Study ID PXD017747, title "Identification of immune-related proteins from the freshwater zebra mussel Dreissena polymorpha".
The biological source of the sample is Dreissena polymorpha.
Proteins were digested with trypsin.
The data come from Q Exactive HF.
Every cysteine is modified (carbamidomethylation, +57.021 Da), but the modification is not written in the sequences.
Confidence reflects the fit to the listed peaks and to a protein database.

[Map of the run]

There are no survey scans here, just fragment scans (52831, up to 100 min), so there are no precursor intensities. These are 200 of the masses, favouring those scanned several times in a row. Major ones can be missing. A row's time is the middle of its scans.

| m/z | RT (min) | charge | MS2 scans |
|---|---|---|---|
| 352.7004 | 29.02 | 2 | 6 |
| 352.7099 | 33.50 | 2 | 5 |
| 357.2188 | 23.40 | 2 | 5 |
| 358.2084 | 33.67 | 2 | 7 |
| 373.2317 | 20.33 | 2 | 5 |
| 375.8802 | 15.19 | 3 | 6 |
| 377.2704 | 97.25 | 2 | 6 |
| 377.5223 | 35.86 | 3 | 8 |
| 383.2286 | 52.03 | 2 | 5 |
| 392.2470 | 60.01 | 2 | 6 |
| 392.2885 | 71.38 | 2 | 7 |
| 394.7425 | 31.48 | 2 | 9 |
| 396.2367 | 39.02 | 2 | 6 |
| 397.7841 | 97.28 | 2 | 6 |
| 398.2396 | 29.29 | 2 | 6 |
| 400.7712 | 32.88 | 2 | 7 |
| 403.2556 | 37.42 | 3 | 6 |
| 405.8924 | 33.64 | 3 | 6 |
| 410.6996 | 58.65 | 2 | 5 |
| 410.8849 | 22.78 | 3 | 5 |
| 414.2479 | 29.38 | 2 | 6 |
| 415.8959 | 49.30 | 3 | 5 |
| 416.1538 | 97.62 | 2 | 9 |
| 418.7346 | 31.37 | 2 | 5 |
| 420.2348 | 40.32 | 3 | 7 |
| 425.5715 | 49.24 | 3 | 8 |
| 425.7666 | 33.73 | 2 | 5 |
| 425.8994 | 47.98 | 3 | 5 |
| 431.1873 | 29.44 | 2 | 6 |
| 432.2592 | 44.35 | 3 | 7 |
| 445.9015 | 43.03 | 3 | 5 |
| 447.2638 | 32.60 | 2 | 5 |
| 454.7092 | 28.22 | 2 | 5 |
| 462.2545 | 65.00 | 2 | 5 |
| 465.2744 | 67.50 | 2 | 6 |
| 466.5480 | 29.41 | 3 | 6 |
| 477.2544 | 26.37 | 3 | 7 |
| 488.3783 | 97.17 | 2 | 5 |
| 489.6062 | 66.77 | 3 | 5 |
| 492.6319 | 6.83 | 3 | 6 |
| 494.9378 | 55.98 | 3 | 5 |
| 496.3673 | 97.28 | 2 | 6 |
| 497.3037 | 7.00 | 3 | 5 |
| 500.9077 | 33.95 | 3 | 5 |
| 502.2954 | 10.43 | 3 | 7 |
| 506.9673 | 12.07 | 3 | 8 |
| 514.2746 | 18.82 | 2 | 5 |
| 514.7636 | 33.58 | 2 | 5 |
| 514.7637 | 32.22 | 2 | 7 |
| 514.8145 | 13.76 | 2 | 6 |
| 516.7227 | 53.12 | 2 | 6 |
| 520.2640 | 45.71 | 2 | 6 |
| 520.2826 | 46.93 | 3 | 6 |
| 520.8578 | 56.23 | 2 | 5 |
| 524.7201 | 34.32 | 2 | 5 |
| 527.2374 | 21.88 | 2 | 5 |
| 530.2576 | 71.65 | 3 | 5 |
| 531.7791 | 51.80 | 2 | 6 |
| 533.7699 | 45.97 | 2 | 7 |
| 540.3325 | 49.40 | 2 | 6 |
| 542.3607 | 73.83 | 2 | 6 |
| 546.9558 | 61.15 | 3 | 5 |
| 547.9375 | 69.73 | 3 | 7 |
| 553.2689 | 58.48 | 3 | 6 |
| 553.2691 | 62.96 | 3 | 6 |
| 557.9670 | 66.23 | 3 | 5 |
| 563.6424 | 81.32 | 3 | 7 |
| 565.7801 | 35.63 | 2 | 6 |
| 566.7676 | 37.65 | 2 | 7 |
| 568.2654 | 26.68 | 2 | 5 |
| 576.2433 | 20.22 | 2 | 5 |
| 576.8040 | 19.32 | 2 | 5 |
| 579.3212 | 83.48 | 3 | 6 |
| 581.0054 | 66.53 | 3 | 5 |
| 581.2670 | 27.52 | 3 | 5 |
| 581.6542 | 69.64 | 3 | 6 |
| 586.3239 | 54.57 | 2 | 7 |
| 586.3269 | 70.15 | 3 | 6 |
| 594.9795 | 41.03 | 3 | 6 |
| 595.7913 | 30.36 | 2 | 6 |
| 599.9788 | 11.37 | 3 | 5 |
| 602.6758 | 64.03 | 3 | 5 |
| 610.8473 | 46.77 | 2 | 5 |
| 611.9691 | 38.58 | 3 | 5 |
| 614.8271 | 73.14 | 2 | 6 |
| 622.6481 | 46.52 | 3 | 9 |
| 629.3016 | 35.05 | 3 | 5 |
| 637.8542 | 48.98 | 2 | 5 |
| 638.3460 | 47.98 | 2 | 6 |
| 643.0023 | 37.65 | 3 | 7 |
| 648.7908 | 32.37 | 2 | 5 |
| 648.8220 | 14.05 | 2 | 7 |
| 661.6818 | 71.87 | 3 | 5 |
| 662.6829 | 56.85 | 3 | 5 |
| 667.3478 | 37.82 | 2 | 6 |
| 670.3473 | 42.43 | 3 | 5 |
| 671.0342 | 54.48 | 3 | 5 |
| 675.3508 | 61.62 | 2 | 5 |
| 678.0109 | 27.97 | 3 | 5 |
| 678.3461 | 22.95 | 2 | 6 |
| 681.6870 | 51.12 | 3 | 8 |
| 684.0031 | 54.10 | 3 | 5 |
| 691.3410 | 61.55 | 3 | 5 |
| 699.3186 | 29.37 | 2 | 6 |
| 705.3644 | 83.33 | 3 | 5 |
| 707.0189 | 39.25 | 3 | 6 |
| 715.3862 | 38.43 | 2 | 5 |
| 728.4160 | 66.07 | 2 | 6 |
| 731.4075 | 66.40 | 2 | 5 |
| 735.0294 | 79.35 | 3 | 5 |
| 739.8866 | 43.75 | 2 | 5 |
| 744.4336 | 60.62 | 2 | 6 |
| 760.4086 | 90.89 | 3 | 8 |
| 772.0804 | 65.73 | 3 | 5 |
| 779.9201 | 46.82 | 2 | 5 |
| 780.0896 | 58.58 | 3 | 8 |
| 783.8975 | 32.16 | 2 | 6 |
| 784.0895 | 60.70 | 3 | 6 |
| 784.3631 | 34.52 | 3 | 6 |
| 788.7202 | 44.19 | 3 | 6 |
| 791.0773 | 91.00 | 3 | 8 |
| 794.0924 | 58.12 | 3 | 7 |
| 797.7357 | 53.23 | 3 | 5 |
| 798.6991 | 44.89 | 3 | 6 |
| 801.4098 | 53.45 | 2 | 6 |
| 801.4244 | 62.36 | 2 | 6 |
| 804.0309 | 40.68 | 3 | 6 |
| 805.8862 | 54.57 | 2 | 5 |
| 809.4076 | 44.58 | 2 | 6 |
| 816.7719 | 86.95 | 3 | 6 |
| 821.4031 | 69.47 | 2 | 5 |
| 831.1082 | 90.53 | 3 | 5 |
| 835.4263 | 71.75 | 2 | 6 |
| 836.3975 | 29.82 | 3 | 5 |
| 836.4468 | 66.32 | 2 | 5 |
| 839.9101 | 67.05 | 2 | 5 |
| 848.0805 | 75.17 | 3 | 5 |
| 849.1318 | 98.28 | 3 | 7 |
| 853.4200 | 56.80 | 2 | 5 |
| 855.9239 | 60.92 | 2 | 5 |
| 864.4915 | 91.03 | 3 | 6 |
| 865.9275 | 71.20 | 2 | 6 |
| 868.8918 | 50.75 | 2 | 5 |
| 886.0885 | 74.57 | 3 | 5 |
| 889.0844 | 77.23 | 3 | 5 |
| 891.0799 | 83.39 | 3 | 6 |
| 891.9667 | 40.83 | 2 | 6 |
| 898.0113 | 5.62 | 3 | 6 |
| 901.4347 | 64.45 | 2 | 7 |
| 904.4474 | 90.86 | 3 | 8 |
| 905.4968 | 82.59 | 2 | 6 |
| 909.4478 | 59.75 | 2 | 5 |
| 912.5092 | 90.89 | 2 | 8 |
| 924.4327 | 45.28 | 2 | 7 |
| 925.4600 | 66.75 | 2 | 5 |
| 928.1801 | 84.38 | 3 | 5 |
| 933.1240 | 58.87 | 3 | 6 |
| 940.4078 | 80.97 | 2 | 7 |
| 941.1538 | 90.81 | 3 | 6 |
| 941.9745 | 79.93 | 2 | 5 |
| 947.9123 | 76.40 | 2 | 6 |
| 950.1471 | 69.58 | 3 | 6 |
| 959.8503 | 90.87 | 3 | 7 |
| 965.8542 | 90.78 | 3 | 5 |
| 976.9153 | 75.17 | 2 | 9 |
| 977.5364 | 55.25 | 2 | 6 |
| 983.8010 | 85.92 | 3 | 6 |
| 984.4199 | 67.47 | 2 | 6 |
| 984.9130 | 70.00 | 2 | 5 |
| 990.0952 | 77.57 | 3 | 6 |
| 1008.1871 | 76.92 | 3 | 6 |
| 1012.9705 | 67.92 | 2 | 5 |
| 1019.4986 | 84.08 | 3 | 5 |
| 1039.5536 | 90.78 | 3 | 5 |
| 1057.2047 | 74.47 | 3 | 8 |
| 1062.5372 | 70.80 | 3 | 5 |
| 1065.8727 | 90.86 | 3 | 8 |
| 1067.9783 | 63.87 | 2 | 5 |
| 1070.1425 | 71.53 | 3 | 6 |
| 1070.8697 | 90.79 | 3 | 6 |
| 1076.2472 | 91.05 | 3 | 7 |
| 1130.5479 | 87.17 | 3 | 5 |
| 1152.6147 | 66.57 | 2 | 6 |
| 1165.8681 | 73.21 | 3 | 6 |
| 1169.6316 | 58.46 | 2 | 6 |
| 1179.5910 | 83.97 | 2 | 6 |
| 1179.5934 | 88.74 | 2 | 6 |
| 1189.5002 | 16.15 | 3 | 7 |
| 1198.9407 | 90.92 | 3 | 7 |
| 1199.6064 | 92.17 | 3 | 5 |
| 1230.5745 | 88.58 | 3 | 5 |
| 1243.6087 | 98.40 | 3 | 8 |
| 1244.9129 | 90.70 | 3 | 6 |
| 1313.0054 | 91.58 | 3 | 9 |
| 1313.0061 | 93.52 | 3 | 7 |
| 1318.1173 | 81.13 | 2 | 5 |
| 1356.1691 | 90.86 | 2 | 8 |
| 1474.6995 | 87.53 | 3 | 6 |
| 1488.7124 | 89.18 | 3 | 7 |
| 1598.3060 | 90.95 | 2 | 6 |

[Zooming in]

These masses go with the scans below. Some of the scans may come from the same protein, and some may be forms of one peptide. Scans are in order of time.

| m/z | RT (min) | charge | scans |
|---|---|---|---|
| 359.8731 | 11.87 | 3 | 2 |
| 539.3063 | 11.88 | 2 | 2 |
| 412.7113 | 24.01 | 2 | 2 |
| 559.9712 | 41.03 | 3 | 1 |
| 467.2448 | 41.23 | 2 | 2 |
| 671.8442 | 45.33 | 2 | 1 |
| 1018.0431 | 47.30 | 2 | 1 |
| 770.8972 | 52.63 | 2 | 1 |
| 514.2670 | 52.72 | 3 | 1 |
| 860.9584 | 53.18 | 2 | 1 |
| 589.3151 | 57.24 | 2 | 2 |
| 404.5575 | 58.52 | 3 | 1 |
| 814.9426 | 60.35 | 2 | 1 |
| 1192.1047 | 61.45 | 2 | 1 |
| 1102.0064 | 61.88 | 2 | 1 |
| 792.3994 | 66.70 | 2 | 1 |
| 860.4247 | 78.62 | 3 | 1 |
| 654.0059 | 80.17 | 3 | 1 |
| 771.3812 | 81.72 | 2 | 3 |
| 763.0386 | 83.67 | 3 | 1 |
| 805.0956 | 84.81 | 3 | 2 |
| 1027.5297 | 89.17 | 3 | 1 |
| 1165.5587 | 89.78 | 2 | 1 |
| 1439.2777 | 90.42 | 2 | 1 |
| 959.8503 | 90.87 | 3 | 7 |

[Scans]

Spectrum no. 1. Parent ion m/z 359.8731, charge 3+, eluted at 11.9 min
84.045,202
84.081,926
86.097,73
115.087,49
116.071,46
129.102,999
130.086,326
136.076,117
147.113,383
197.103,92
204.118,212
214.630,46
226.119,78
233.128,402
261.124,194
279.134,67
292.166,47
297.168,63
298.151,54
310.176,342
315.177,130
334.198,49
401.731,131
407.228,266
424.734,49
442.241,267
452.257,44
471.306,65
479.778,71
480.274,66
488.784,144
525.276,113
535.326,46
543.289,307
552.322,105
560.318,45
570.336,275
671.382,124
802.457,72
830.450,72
Explained peaks: 129.102 is y1-H2O; 84.081 is K-NH3 immonium; 233.128 is internal PY-CO; 147.113 is y1; 310.176 is y2; 130.086 is y1-NH3; 543.289 is b5; 442.241 is internal GRLD; 407.228 is y3; 204.118 is y3++; 261.124 is internal PY; 488.784 is y8++; 315.177 is b3; 671.382 is b6; 136.076 is Y immonium; 525.276 is b5-H2O; 86.097 is L/I immonium; 479.778 is y8-H2O++; 480.274 is y8-NH3++; 297.168 is b3-H2O; 298.151 is b3-NH3; 292.166 is y2-H2O; 214.630 is b4++; 535.326 is y4
Best candidate: TGRLDKPYK
Confidence: 99%

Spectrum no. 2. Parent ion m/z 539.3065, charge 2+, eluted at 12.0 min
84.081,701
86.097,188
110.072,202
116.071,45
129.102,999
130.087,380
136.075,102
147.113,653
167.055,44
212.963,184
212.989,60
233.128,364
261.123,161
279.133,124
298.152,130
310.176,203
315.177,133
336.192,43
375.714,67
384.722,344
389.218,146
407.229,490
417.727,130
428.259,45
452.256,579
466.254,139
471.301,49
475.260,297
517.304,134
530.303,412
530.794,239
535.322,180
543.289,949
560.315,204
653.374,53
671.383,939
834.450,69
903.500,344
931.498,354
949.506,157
Same neutral mass as scan 1, in a different charge state and at about the same time. Shared peaks include scan 1's b3, b5, b6, y1, y2, y3 and y4.
Explained peaks: 129.102 is y1-H2O; 543.289 is b5; 671.383 is b6; 84.081 is K-NH3 immonium; 147.113 is y1; 407.229 is y3; 530.303 is precursor-H2O++; 130.087 is y1-NH3; 233.128 is internal PY-CO; 931.498 is b8; 384.722 is b7++; 903.500 is a8; 530.794 is precursor-NH3++; 310.176 is y2; 86.097 is L/I immonium; 535.322 is y4; 261.123 is internal PY; 389.218 is y3-H2O; 466.254 is b8++; 315.177 is b3; 298.152 is b3-NH3; 136.075 is Y immonium; 375.714 is b7-H2O++; 653.374 is b6-H2O; 428.259 is b4; 336.192 is b6++
Best candidate: TGRLDKPYK
Confidence: 99%

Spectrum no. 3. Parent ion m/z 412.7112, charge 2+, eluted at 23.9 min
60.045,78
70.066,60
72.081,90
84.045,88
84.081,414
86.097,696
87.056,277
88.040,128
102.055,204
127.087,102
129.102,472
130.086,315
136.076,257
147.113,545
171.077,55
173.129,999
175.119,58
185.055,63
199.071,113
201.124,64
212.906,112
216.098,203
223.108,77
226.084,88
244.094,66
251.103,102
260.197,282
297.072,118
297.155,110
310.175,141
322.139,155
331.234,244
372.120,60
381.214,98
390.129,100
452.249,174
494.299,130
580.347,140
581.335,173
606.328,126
Explained peaks: 86.097 is L/I immonium; 147.113 is y1; 129.102 is y1-H2O; 84.081 is K-NH3 immonium; 130.086 is y1-NH3; 260.197 is y2; 87.056 is a1; 136.076 is Y immonium; 331.234 is y3; 102.055 is E immonium; 216.098 is a2; 581.335 is y5; 322.139 is internal SYA; 494.299 is y4; 251.103 is internal SY; 84.045 is E-H2O immonium; 226.084 is b2-H2O; 60.045 is S immonium; 223.108 is internal SY-CO; 244.094 is b2
Best candidate: NESYALK
Confidence: 85%
Other contenders: anything else 15%

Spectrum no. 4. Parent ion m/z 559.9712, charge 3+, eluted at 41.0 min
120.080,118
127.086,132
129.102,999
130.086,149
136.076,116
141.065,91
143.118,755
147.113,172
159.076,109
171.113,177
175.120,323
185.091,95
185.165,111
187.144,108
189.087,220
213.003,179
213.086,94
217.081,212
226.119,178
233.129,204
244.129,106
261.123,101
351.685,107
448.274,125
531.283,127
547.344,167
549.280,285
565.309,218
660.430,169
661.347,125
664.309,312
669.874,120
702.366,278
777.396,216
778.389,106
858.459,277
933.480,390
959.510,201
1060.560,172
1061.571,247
Explained peaks: 933.480 is y8; 175.120 is y1; 664.309 is y5; 549.280 is y4; 858.459 is y7-H2O; 1061.571 is y9; 565.309 is b10++; 777.396 is y6; 531.283 is y9++; 661.347 is y11++; 136.076 is Y immonium
Best candidate: LDKPYKGVIDCTLR
Confidence: 99%

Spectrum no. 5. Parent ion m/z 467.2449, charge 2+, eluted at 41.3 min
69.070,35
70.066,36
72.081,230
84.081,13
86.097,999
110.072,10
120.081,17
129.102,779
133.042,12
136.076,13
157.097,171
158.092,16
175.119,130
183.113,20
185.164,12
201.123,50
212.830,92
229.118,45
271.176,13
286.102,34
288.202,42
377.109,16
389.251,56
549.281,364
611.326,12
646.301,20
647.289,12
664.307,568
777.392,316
Against scan 4, the neutral mass is about 744.42 Da lighter. Recurring here: scan 4's y1, y4, y5 and y6.
Explained peaks: 86.097 is L/I immonium; 129.102 is a2; 664.307 is y5; 549.281 is y4; 777.392 is y6; 72.081 is V immonium; 157.097 is b2; 175.119 is y1; 389.251 is y3; 201.123 is internal ID-CO; 229.118 is internal ID; 288.202 is y2; 646.301 is y5-H2O; 377.109 is internal DCT; 158.092 is y1-NH3; 271.176 is y2-NH3; 133.042 is C(cam) immonium
Best candidate: GVIDCTLR
Confidence: 99%

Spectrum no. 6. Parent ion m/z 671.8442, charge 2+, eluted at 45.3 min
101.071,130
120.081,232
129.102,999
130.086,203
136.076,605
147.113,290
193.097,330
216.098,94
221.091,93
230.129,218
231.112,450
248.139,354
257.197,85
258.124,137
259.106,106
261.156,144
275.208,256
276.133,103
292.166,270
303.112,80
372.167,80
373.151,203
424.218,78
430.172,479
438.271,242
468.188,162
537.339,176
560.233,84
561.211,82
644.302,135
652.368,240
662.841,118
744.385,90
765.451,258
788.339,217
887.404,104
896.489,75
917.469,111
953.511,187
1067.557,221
Explained peaks: 129.102 is y1-H2O; 136.076 is Y immonium; 430.172 is b4-NH3; 248.139 is a2; 147.113 is y1; 292.166 is internal YK; 765.451 is y6; 275.208 is y2; 438.271 is y3; 652.368 is y5; 120.081 is F immonium; 1067.557 is y9; 788.339 is b7-H2O; 130.086 is y1-NH3; 373.151 is b3-NH3; 953.511 is y8; 537.339 is y4; 258.124 is b2-H2O; 101.071 is a1; 662.841 is precursor-H2O++; 259.106 is b2-NH3; 887.404 is b8-H2O; 276.133 is b2; 257.197 is y2-H2O; 560.233 is b5-H2O; 561.211 is b5-NH3; 303.112 is internal NGM; 372.167 is b3-H2O; 896.489 is y7
Best candidate: QFNGMIDVYKK
Confidence: 99%

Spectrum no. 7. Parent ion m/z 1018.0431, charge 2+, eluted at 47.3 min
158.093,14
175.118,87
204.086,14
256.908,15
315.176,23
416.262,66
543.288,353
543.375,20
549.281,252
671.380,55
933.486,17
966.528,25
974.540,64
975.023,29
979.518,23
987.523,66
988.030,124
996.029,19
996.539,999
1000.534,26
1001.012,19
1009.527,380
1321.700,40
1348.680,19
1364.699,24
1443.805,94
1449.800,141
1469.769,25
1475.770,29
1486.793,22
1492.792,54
Explained peaks: 1009.527 is precursor-NH3++; 543.288 is b5; 549.281 is y4; 175.118 is y1; 671.380 is b6; 1492.792 is y12; 1475.770 is y12-NH3; 1469.769 is b13-NH3; 1364.699 is y11; 315.176 is b3; 1486.793 is b13; 933.486 is y8; 158.093 is y1-NH3
Best candidate: TGRLDKPYK(carb)GVIDCTLR
Confidence: 40%
Other contenders: anything else 60%

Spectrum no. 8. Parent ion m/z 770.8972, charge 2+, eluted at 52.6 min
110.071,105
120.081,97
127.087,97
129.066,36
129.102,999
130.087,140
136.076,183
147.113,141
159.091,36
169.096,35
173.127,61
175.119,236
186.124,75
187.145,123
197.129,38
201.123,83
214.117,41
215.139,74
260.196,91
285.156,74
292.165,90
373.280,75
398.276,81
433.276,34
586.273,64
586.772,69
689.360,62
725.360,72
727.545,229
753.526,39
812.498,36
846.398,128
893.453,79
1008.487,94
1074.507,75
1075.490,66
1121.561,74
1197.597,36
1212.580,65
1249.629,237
Explained peaks: 129.102 is y1-H2O; 1249.629 is y11; 136.076 is Y immonium; 147.113 is y1; 130.087 is y1-NH3; 1008.487 is y8; 260.196 is y2; 292.165 is b2; 893.453 is y7; 373.280 is y3; 1121.561 is y9; 689.360 is y12++
Best candidate: YKGAIDCTMQILK
Confidence: 99%

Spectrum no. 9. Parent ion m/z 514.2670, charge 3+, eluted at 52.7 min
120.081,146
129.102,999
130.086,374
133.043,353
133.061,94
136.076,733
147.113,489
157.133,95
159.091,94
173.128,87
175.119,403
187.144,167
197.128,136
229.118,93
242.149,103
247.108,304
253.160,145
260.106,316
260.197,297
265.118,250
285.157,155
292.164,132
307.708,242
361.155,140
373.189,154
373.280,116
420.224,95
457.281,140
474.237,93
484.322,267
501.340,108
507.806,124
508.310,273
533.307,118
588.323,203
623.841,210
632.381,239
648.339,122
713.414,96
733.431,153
The same neutral mass as scan 8, at another charge and at about the same time. The peaks in common include that scan's b2, y1, y2 and y3.
Explained peaks: 129.102 is y1-H2O; 136.076 is Y immonium; 147.113 is y1; 130.086 is y1-NH3; 133.043 is C(cam) immonium; 260.197 is y2; 632.381 is y5; 187.144 is y3++; 373.189 is internal MQI; 733.431 is y6; 361.155 is internal TMQ; 292.164 is b2; 648.339 is b6; 533.307 is b5; 373.280 is y3; 501.340 is y4; 242.149 is internal GAI; 420.224 is b4; 474.237 is internal TMQI
Best candidate: YKGAIDCTMQILK
Confidence: 99%

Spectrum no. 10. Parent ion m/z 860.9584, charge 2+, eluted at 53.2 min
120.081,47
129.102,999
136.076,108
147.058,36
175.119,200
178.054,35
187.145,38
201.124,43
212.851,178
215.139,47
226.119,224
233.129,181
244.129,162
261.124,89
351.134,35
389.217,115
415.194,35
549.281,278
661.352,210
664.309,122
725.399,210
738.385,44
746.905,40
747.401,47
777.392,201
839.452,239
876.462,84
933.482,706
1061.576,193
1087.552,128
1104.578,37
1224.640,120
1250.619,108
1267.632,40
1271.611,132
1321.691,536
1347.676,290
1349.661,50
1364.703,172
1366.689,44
Explained peaks: no ion series assigned
Best candidate: no confident match

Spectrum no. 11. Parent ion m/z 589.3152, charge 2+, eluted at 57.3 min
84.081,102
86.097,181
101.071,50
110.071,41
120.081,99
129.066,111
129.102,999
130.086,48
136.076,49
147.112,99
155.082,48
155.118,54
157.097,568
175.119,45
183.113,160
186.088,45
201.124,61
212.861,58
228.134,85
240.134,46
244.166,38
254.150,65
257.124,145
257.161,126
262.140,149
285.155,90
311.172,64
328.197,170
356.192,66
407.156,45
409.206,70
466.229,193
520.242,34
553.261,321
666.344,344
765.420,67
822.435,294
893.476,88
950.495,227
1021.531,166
Explained peaks: 129.102 is a2; 157.097 is b2; 666.344 is y6; 553.261 is y5; 822.435 is y8; 950.495 is y10; 466.229 is y4; 86.097 is L/I immonium; 328.197 is a5; 1021.531 is y11; 183.113 is internal LS-H2O; 262.140 is y2; 257.124 is internal AGAG; 257.161 is a4; 129.066 is internal AG; 84.081 is K-NH3 immonium; 147.112 is y1; 120.081 is F immonium; 285.155 is b4; 893.476 is y9; 228.134 is b3; 409.206 is y3; 765.420 is y7; 356.192 is b5; 201.124 is internal LS; 101.071 is internal AG-CO; 130.086 is y1-NH3; 407.156 is internal SGFD; 186.088 is internal GAG
Best candidate: GVAGAGVLSGFDK
Confidence: 99%

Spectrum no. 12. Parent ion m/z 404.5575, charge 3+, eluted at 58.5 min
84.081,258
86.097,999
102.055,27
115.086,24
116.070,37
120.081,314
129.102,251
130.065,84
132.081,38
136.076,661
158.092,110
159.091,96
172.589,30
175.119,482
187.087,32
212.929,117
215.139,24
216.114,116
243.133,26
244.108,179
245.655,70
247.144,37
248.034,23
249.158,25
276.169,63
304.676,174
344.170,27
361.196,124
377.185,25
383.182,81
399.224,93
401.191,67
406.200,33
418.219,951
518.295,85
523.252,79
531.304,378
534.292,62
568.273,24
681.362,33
Explained peaks: 86.097 is L/I immonium; 418.219 is y3; 136.076 is Y immonium; 175.119 is y1; 531.304 is y4; 120.081 is F immonium; 84.081 is K-NH3 immonium; 244.108 is internal GW; 361.196 is y2; 216.114 is internal GW-CO; 158.092 is y1-NH3; 159.091 is W immonium; 518.295 is b4; 401.191 is y3-NH3; 276.169 is b2; 534.292 is internal KELY; 406.200 is internal ELY; 681.362 is b5; 172.589 is y2-NH3++; 102.055 is E immonium; 344.170 is y2-NH3; 243.133 is internal EL; 215.139 is internal EL-CO
Best candidate: FKELYLGWR
Confidence: 99%

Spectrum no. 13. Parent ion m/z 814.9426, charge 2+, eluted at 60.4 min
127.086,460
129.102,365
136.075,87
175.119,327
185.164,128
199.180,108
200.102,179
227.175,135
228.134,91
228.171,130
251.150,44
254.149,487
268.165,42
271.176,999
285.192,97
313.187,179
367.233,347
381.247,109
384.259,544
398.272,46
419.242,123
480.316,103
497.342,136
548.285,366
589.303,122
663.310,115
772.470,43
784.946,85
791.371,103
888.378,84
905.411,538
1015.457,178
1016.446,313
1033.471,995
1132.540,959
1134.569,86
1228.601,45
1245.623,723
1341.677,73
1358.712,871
Explained peaks: 271.176 is b2; 1033.471 is y8; 1132.540 is y9; 1358.712 is y11; 1245.623 is y10; 384.259 is b3; 905.411 is y7; 254.149 is b2-NH3; 548.285 is y4; 367.233 is b3-NH3; 175.119 is y1; 1016.446 is y8-NH3; 1015.457 is y8-H2O; 497.342 is b4; 227.175 is internal LL; 419.242 is y3; 663.310 is y5; 199.180 is internal LL-CO; 791.371 is y6; 480.316 is b4-NH3; 285.192 is internal K(carb)L; 228.134 is internal VQ; 888.378 is y7-NH3; 1341.677 is b11; 1228.601 is y10-NH3
Best candidate: VK(carb)LLVQNQDEMIR
Confidence: 60%
Other contenders: (carb)-VKLLVQNQDEMIR 25%
These differ only in where the modification sits.

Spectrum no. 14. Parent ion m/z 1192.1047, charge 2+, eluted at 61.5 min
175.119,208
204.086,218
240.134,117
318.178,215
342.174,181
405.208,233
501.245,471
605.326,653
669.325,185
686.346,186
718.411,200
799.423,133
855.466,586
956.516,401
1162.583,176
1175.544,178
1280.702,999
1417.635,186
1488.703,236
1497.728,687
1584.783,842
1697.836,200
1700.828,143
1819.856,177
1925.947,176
Explained peaks: 1280.702 is y12; 1584.783 is y15; 1497.728 is y14; 605.326 is y6; 855.466 is y8; 956.516 is y9; 405.208 is y4; 318.178 is y3; 718.411 is y7; 1697.836 is y16; 686.346 is b7; 669.325 is b7-NH3; 342.174 is internal LNN; 1925.947 is y18; 799.423 is b8
Best candidate: ISSGLNNLSGCPNLTHLSLSGNK
Confidence: 99%

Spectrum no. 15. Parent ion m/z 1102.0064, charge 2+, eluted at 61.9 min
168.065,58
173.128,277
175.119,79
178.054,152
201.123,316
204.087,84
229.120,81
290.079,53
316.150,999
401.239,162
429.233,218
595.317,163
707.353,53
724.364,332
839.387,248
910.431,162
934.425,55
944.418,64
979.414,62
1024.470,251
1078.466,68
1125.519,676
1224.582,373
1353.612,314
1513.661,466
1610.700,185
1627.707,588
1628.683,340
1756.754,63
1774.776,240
Explained peaks: 316.150 is b3; 1125.519 is y9; 1627.707 is y13; 1513.661 is y12; 1224.582 is y10; 724.364 is y5; 201.123 is b2; 1353.612 is y11; 173.128 is a2; 1024.470 is y8; 839.387 is y6; 1774.776 is y14; 429.233 is b4; 1610.700 is y13-NH3; 595.317 is y4; 910.431 is y7; 401.239 is a4; 229.120 is internal LD; 944.418 is y15++; 1756.754 is y14-H2O; 979.414 is b8; 290.079 is internal CE
Best candidate: SLDLFNCEVTNADEYREK
Confidence: 99%

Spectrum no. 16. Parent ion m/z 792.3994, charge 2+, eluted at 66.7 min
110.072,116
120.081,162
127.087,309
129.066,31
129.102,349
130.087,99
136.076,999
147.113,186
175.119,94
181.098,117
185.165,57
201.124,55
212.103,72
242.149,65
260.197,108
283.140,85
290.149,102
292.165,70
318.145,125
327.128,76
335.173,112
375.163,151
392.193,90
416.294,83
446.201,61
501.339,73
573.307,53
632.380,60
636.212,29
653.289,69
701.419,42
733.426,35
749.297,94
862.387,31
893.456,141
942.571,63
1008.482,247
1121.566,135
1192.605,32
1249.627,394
Relative to scan 8, this peptide measures about 43.00 Da heavier. The peaks in common include that scan's y1, y2, y7, y8, y9 and y11. Shifted by that mass: scan 8's b2 to 335.173.
Explained peaks: 136.076 is Y immonium; 1249.627 is y11; 129.102 is y1-H2O; 1008.482 is y8; 147.113 is y1; 375.163 is b3-NH3; 893.456 is y7; 1121.566 is y9; 318.145 is b2-NH3; 335.173 is b2; 260.197 is y2; 130.087 is y1-NH3; 392.193 is b3; 501.339 is y4; 242.149 is internal QI; 446.201 is b4-NH3; 632.380 is y5; 733.426 is y6; 1192.605 is y10; 129.066 is internal GA
Best candidate: YK(carb)GAIDCTMQILK
Confidence: 90%

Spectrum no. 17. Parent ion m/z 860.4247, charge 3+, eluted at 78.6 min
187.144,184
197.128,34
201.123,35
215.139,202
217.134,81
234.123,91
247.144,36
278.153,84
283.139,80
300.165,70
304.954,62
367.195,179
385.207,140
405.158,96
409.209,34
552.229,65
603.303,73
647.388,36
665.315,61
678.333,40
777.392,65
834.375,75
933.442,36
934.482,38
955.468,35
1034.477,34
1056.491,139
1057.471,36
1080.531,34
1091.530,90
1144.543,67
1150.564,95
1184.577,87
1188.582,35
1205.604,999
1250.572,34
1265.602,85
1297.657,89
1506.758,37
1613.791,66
Explained peaks: 1056.491 is y9; 1297.657 is y11; 1184.577 is y10; 278.153 is y2
Best candidate: YKGAIDCTMQILKNEGFMSLMK as its M+1 isotope
Confidence: 55%
Other contenders: YKGAIDCTMQ(deam)ILKNEGFMSLMK 5%; anything else 40%
A deamidated peptide is hard to tell from a heavier isotope of the unmodified one.

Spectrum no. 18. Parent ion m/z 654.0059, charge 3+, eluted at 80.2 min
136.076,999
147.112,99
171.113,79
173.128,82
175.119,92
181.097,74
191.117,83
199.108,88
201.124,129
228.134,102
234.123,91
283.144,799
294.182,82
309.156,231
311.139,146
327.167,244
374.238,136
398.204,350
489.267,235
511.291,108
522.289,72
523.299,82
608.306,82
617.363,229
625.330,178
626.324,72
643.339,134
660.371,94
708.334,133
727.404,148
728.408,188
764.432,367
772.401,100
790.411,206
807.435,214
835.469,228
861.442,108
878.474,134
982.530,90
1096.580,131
Explained peaks: no ion series assigned
Best candidate: unknown

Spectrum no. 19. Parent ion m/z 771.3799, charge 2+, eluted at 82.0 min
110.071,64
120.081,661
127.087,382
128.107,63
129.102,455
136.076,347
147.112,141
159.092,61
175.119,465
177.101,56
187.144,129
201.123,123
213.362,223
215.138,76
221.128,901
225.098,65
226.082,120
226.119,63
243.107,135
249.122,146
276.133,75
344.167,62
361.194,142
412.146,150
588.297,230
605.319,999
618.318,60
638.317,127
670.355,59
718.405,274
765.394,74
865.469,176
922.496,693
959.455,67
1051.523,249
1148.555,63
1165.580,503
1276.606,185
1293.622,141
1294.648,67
Explained peaks: 605.319 is y4; 221.128 is a2; 922.496 is y7; 120.081 is F immonium; 1165.580 is y9; 175.119 is y1; 718.405 is y5; 1051.523 is y8; 588.297 is y4-NH3; 1276.606 is y10-NH3; 865.469 is y6; 249.122 is b2; 361.194 is y2; 1293.622 is y10; 243.107 is internal QN; 638.317 is y10-H2O++; 276.133 is internal FQ; 1148.555 is y9-NH3; 344.167 is y2-NH3; 159.092 is W immonium
Best candidate: TFQNEGFLPFWR
Confidence: 99%

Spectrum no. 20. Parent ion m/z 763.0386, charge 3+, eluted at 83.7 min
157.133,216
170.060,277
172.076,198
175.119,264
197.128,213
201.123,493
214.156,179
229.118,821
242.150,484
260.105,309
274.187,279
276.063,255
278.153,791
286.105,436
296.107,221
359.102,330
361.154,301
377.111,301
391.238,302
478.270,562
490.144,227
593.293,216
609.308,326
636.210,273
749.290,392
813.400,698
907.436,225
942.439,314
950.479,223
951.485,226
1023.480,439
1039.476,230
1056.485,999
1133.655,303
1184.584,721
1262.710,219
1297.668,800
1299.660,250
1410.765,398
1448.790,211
Explained peaks: 1056.485 is y9; 229.118 is internal ID; 1297.668 is y11; 278.153 is y2; 1184.584 is y10; 813.400 is y7; 478.270 is y4; 201.123 is internal SL; 242.150 is b3; 1023.480 is y17++; 1410.765 is y12; 749.290 is b7; 359.102 is internal DCT-H2O; 609.308 is y5; 942.439 is y8; 260.105 is internal MQ; 391.238 is y3; 361.154 is internal TMQ; 377.111 is internal DCT; 276.063 is internal DC; 214.156 is a3
Best candidate: GAIDCTMQILKNEGFMSLMK
Confidence: 99%

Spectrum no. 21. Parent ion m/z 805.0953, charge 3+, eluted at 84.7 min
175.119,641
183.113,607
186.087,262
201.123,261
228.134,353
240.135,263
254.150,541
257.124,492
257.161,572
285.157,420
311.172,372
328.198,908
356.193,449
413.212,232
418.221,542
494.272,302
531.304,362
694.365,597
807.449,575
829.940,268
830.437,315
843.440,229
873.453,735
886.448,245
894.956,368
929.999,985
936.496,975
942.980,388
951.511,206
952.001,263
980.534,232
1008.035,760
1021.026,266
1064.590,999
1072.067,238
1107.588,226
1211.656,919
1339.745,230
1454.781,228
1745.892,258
Explained peaks: no ion series assigned
Best candidate: not identified

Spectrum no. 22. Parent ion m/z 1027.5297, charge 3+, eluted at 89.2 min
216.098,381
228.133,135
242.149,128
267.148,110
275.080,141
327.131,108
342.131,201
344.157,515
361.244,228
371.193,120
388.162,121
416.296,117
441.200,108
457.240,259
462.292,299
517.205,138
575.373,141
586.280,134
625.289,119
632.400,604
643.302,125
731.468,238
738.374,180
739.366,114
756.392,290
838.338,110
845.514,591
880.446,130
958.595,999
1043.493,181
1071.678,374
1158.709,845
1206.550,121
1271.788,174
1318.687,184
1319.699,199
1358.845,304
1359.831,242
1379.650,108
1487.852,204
Explained peaks: 958.595 is y9; 1158.709 is y11; 632.400 is y6; 845.514 is y8; 344.157 is b3; 216.098 is b2; 1071.678 is y10; 1358.845 is y13; 462.292 is y4; 756.392 is b7; 457.240 is b4; 731.468 is y7; 361.244 is y3; 1487.852 is y14; 1043.493 is b10; 738.374 is b7-H2O; 1271.788 is y12; 275.080 is internal CN; 575.373 is y5; 517.205 is internal CNLE; 228.133 is internal NL; 586.280 is b5; 242.149 is internal QI; 643.302 is b6; 388.162 is internal CNL; 1206.550 is b11; 371.193 is internal QIE; 625.289 is b6-H2O; 739.366 is b7-NH3; 327.131 is b3-NH3
Best candidate: SQQIEGLSEAYCNLESLSIINVGLTTLK
Confidence: 99%

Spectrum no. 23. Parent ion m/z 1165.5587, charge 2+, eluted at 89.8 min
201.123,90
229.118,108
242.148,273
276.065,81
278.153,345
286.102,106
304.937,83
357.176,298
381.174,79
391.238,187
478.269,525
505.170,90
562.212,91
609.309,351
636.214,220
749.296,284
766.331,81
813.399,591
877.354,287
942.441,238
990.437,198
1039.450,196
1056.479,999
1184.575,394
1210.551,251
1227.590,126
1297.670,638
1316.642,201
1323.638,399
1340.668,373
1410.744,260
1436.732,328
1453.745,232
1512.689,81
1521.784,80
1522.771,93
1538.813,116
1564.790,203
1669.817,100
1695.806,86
Against scan 20, the neutral mass is about 43.01 Da heavier. Recurring here: scan 20's b7, y2, y3, y4, y5, y7, y8 and y9. Moved by the same mass: scan 20's y10 to 1227.590, y11 to 1340.668, y12 to 1453.745.
Explained peaks: 1056.479 is y9; 813.399 is y7; 478.269 is y4; 1323.638 is y11-NH3; 1340.668 is y11; 609.309 is y5; 278.153 is y2; 1436.732 is y12-NH3; 357.176 is b4; 877.354 is b8; 749.296 is b7; 242.148 is b3; 1210.551 is y10-NH3; 942.441 is y8; 1453.745 is y12; 1564.790 is y13-NH3; 990.437 is b9; 1039.450 is y9-NH3; 391.238 is y3; 1227.590 is y10; 229.118 is internal ID; 201.123 is internal SL; 276.065 is internal DC
Best candidate: GAIDCTMQILK(carb)NEGFMSLMK
Confidence: 90%

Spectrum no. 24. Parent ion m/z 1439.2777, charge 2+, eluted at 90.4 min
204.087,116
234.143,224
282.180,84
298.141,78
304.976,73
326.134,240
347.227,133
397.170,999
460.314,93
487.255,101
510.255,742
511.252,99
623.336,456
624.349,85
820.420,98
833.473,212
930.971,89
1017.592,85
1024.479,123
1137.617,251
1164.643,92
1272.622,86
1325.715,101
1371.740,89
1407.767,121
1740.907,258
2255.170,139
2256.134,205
Explained peaks: 397.170 is b4; 510.255 is b5; 623.336 is b6; 1740.907 is y17; 1137.617 is b11; 326.134 is b3; 234.143 is y2; 833.473 is y9; 2255.170 is y22; 347.227 is y3; 1407.767 is y14; 460.314 is y4; 1164.643 is y12; 1371.740 is b13; 930.971 is b17++; 1017.592 is y11; 282.180 is internal PAL; 298.141 is a3
Best candidate: (ac)-GEPALIASDKISFVENFALSGSAAIISK
Confidence: 90%

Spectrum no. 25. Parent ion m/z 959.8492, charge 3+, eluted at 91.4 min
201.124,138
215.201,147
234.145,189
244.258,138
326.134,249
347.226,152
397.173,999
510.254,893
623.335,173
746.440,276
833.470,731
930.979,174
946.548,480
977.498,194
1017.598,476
Same neutral mass as scan 24, in a different charge state. Shared peaks include scan 24's b4, b5, b6, b17++, y2, y3, y9 and y11.
Explained peaks: 397.173 is b4; 510.254 is b5; 833.470 is y9; 946.548 is y10; 1017.598 is y11; 746.440 is y8; 326.134 is b3; 234.145 is y2; 930.979 is b17++; 623.335 is b6; 347.226 is y3; 201.124 is internal IS
Best candidate: (ac)-GEPALIASDKISFVENFALSGSAAIISK
Confidence: 90%

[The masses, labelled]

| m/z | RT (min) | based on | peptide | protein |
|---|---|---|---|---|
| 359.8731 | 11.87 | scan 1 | TGRLDKPYK | ADP/ATP translocase (A0A9D4RBM8) |
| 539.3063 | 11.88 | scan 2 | TGRLDKPYK | ADP/ATP translocase (A0A9D4RBM8) |
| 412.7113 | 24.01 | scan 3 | NESYALK | ADP/ATP translocase (A0A9D4RBM8) |
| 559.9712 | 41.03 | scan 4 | LDKPYKGVIDCTLR | ADP/ATP translocase (A0A9D4RBM8) |
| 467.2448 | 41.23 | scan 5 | GVIDCTLR | ADP/ATP translocase (A0A9D4RBM8) |
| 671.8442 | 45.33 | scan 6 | QFNGMIDVYKK | ADP/ATP translocase (A0A9D4RBM8) |
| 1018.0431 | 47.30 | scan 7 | TGRLDKPYK(carb)GVIDCTLR (only a guess) | ADP/ATP translocase (A0A9D4RBM8), if the peptide is right |
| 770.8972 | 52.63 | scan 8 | YKGAIDCTMQILK | ADP/ATP translocase (A0A9D4RBM8) |
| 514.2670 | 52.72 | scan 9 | YKGAIDCTMQILK | ADP/ATP translocase (A0A9D4RBM8) |
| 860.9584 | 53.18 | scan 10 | unlabelled | - |
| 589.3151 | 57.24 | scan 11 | GVAGAGVLSGFDK | ADP/ATP translocase (A0A9D4RBM8) |
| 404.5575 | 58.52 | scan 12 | FKELYLGWR | ADP/ATP translocase (A0A9D4RBM8) |
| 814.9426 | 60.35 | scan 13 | VK(carb)LLVQNQDEMIR (site uncertain) | ADP/ATP translocase (A0A9D4RBM8) |
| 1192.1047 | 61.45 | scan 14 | ISSGLNNLSGCPNLTHLSLSGNK | Acidic leucine-rich nuclear phosphoprotein 32 family member A (A0A9D4ME62) |
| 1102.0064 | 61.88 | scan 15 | SLDLFNCEVTNADEYREK | Acidic leucine-rich nuclear phosphoprotein 32 family member A (A0A9D4ME62) |
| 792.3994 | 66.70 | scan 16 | YK(carb)GAIDCTMQILK | ADP/ATP translocase (A0A9D4RBM8) |
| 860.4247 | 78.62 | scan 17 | YKGAIDCTMQILKNEGFMSLMK as its M+1 isotope (uncertain) | ADP/ATP translocase (A0A9D4RBM8), if the peptide is right |
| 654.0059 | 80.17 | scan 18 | unlabelled | - |
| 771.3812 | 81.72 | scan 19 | TFQNEGFLPFWR | ADP/ATP translocase (A0A9D4RBM8) |
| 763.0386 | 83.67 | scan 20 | GAIDCTMQILKNEGFMSLMK | ADP/ATP translocase (A0A9D4RBM8) |
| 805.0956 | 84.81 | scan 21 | unlabelled | - |
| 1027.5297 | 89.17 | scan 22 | SQQIEGLSEAYCNLESLSIINVGLTTLK | Acidic leucine-rich nuclear phosphoprotein 32 family member A (A0A9D4ME62) |
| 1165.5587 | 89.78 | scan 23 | GAIDCTMQILK(carb)NEGFMSLMK | ADP/ATP translocase (A0A9D4RBM8) |
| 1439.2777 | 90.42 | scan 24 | (ac)-GEPALIASDKISFVENFALSGSAAIISK | ADP/ATP translocase (A0A9D4RBM8) |
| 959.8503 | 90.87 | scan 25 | (ac)-GEPALIASDKISFVENFALSGSAAIISK | ADP/ATP translocase (A0A9D4RBM8) |

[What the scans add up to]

- Scans 1, 2, 3, 4, 5, 6, 8, 9, 11, 12, 13, 16, 19, 20, 23, 24 and 25: 12 peptides of ADP/ATP translocase (DPMN_023716, A0A9D4RBM8). These scans cover residues 2-29, 38-79, 111-117, 160-170, 254-275 and 284-305 of its 310 residues. Scans 7 and 17 may belong here too.
- Scans 14, 15 and 22: 3 peptides of Acidic leucine-rich nuclear phosphoprotein 32 family member A (DPMN_038395, A0A9D4ME62). These scans cover residues 29-56, 74-96 and 114-131 of its 275 residues.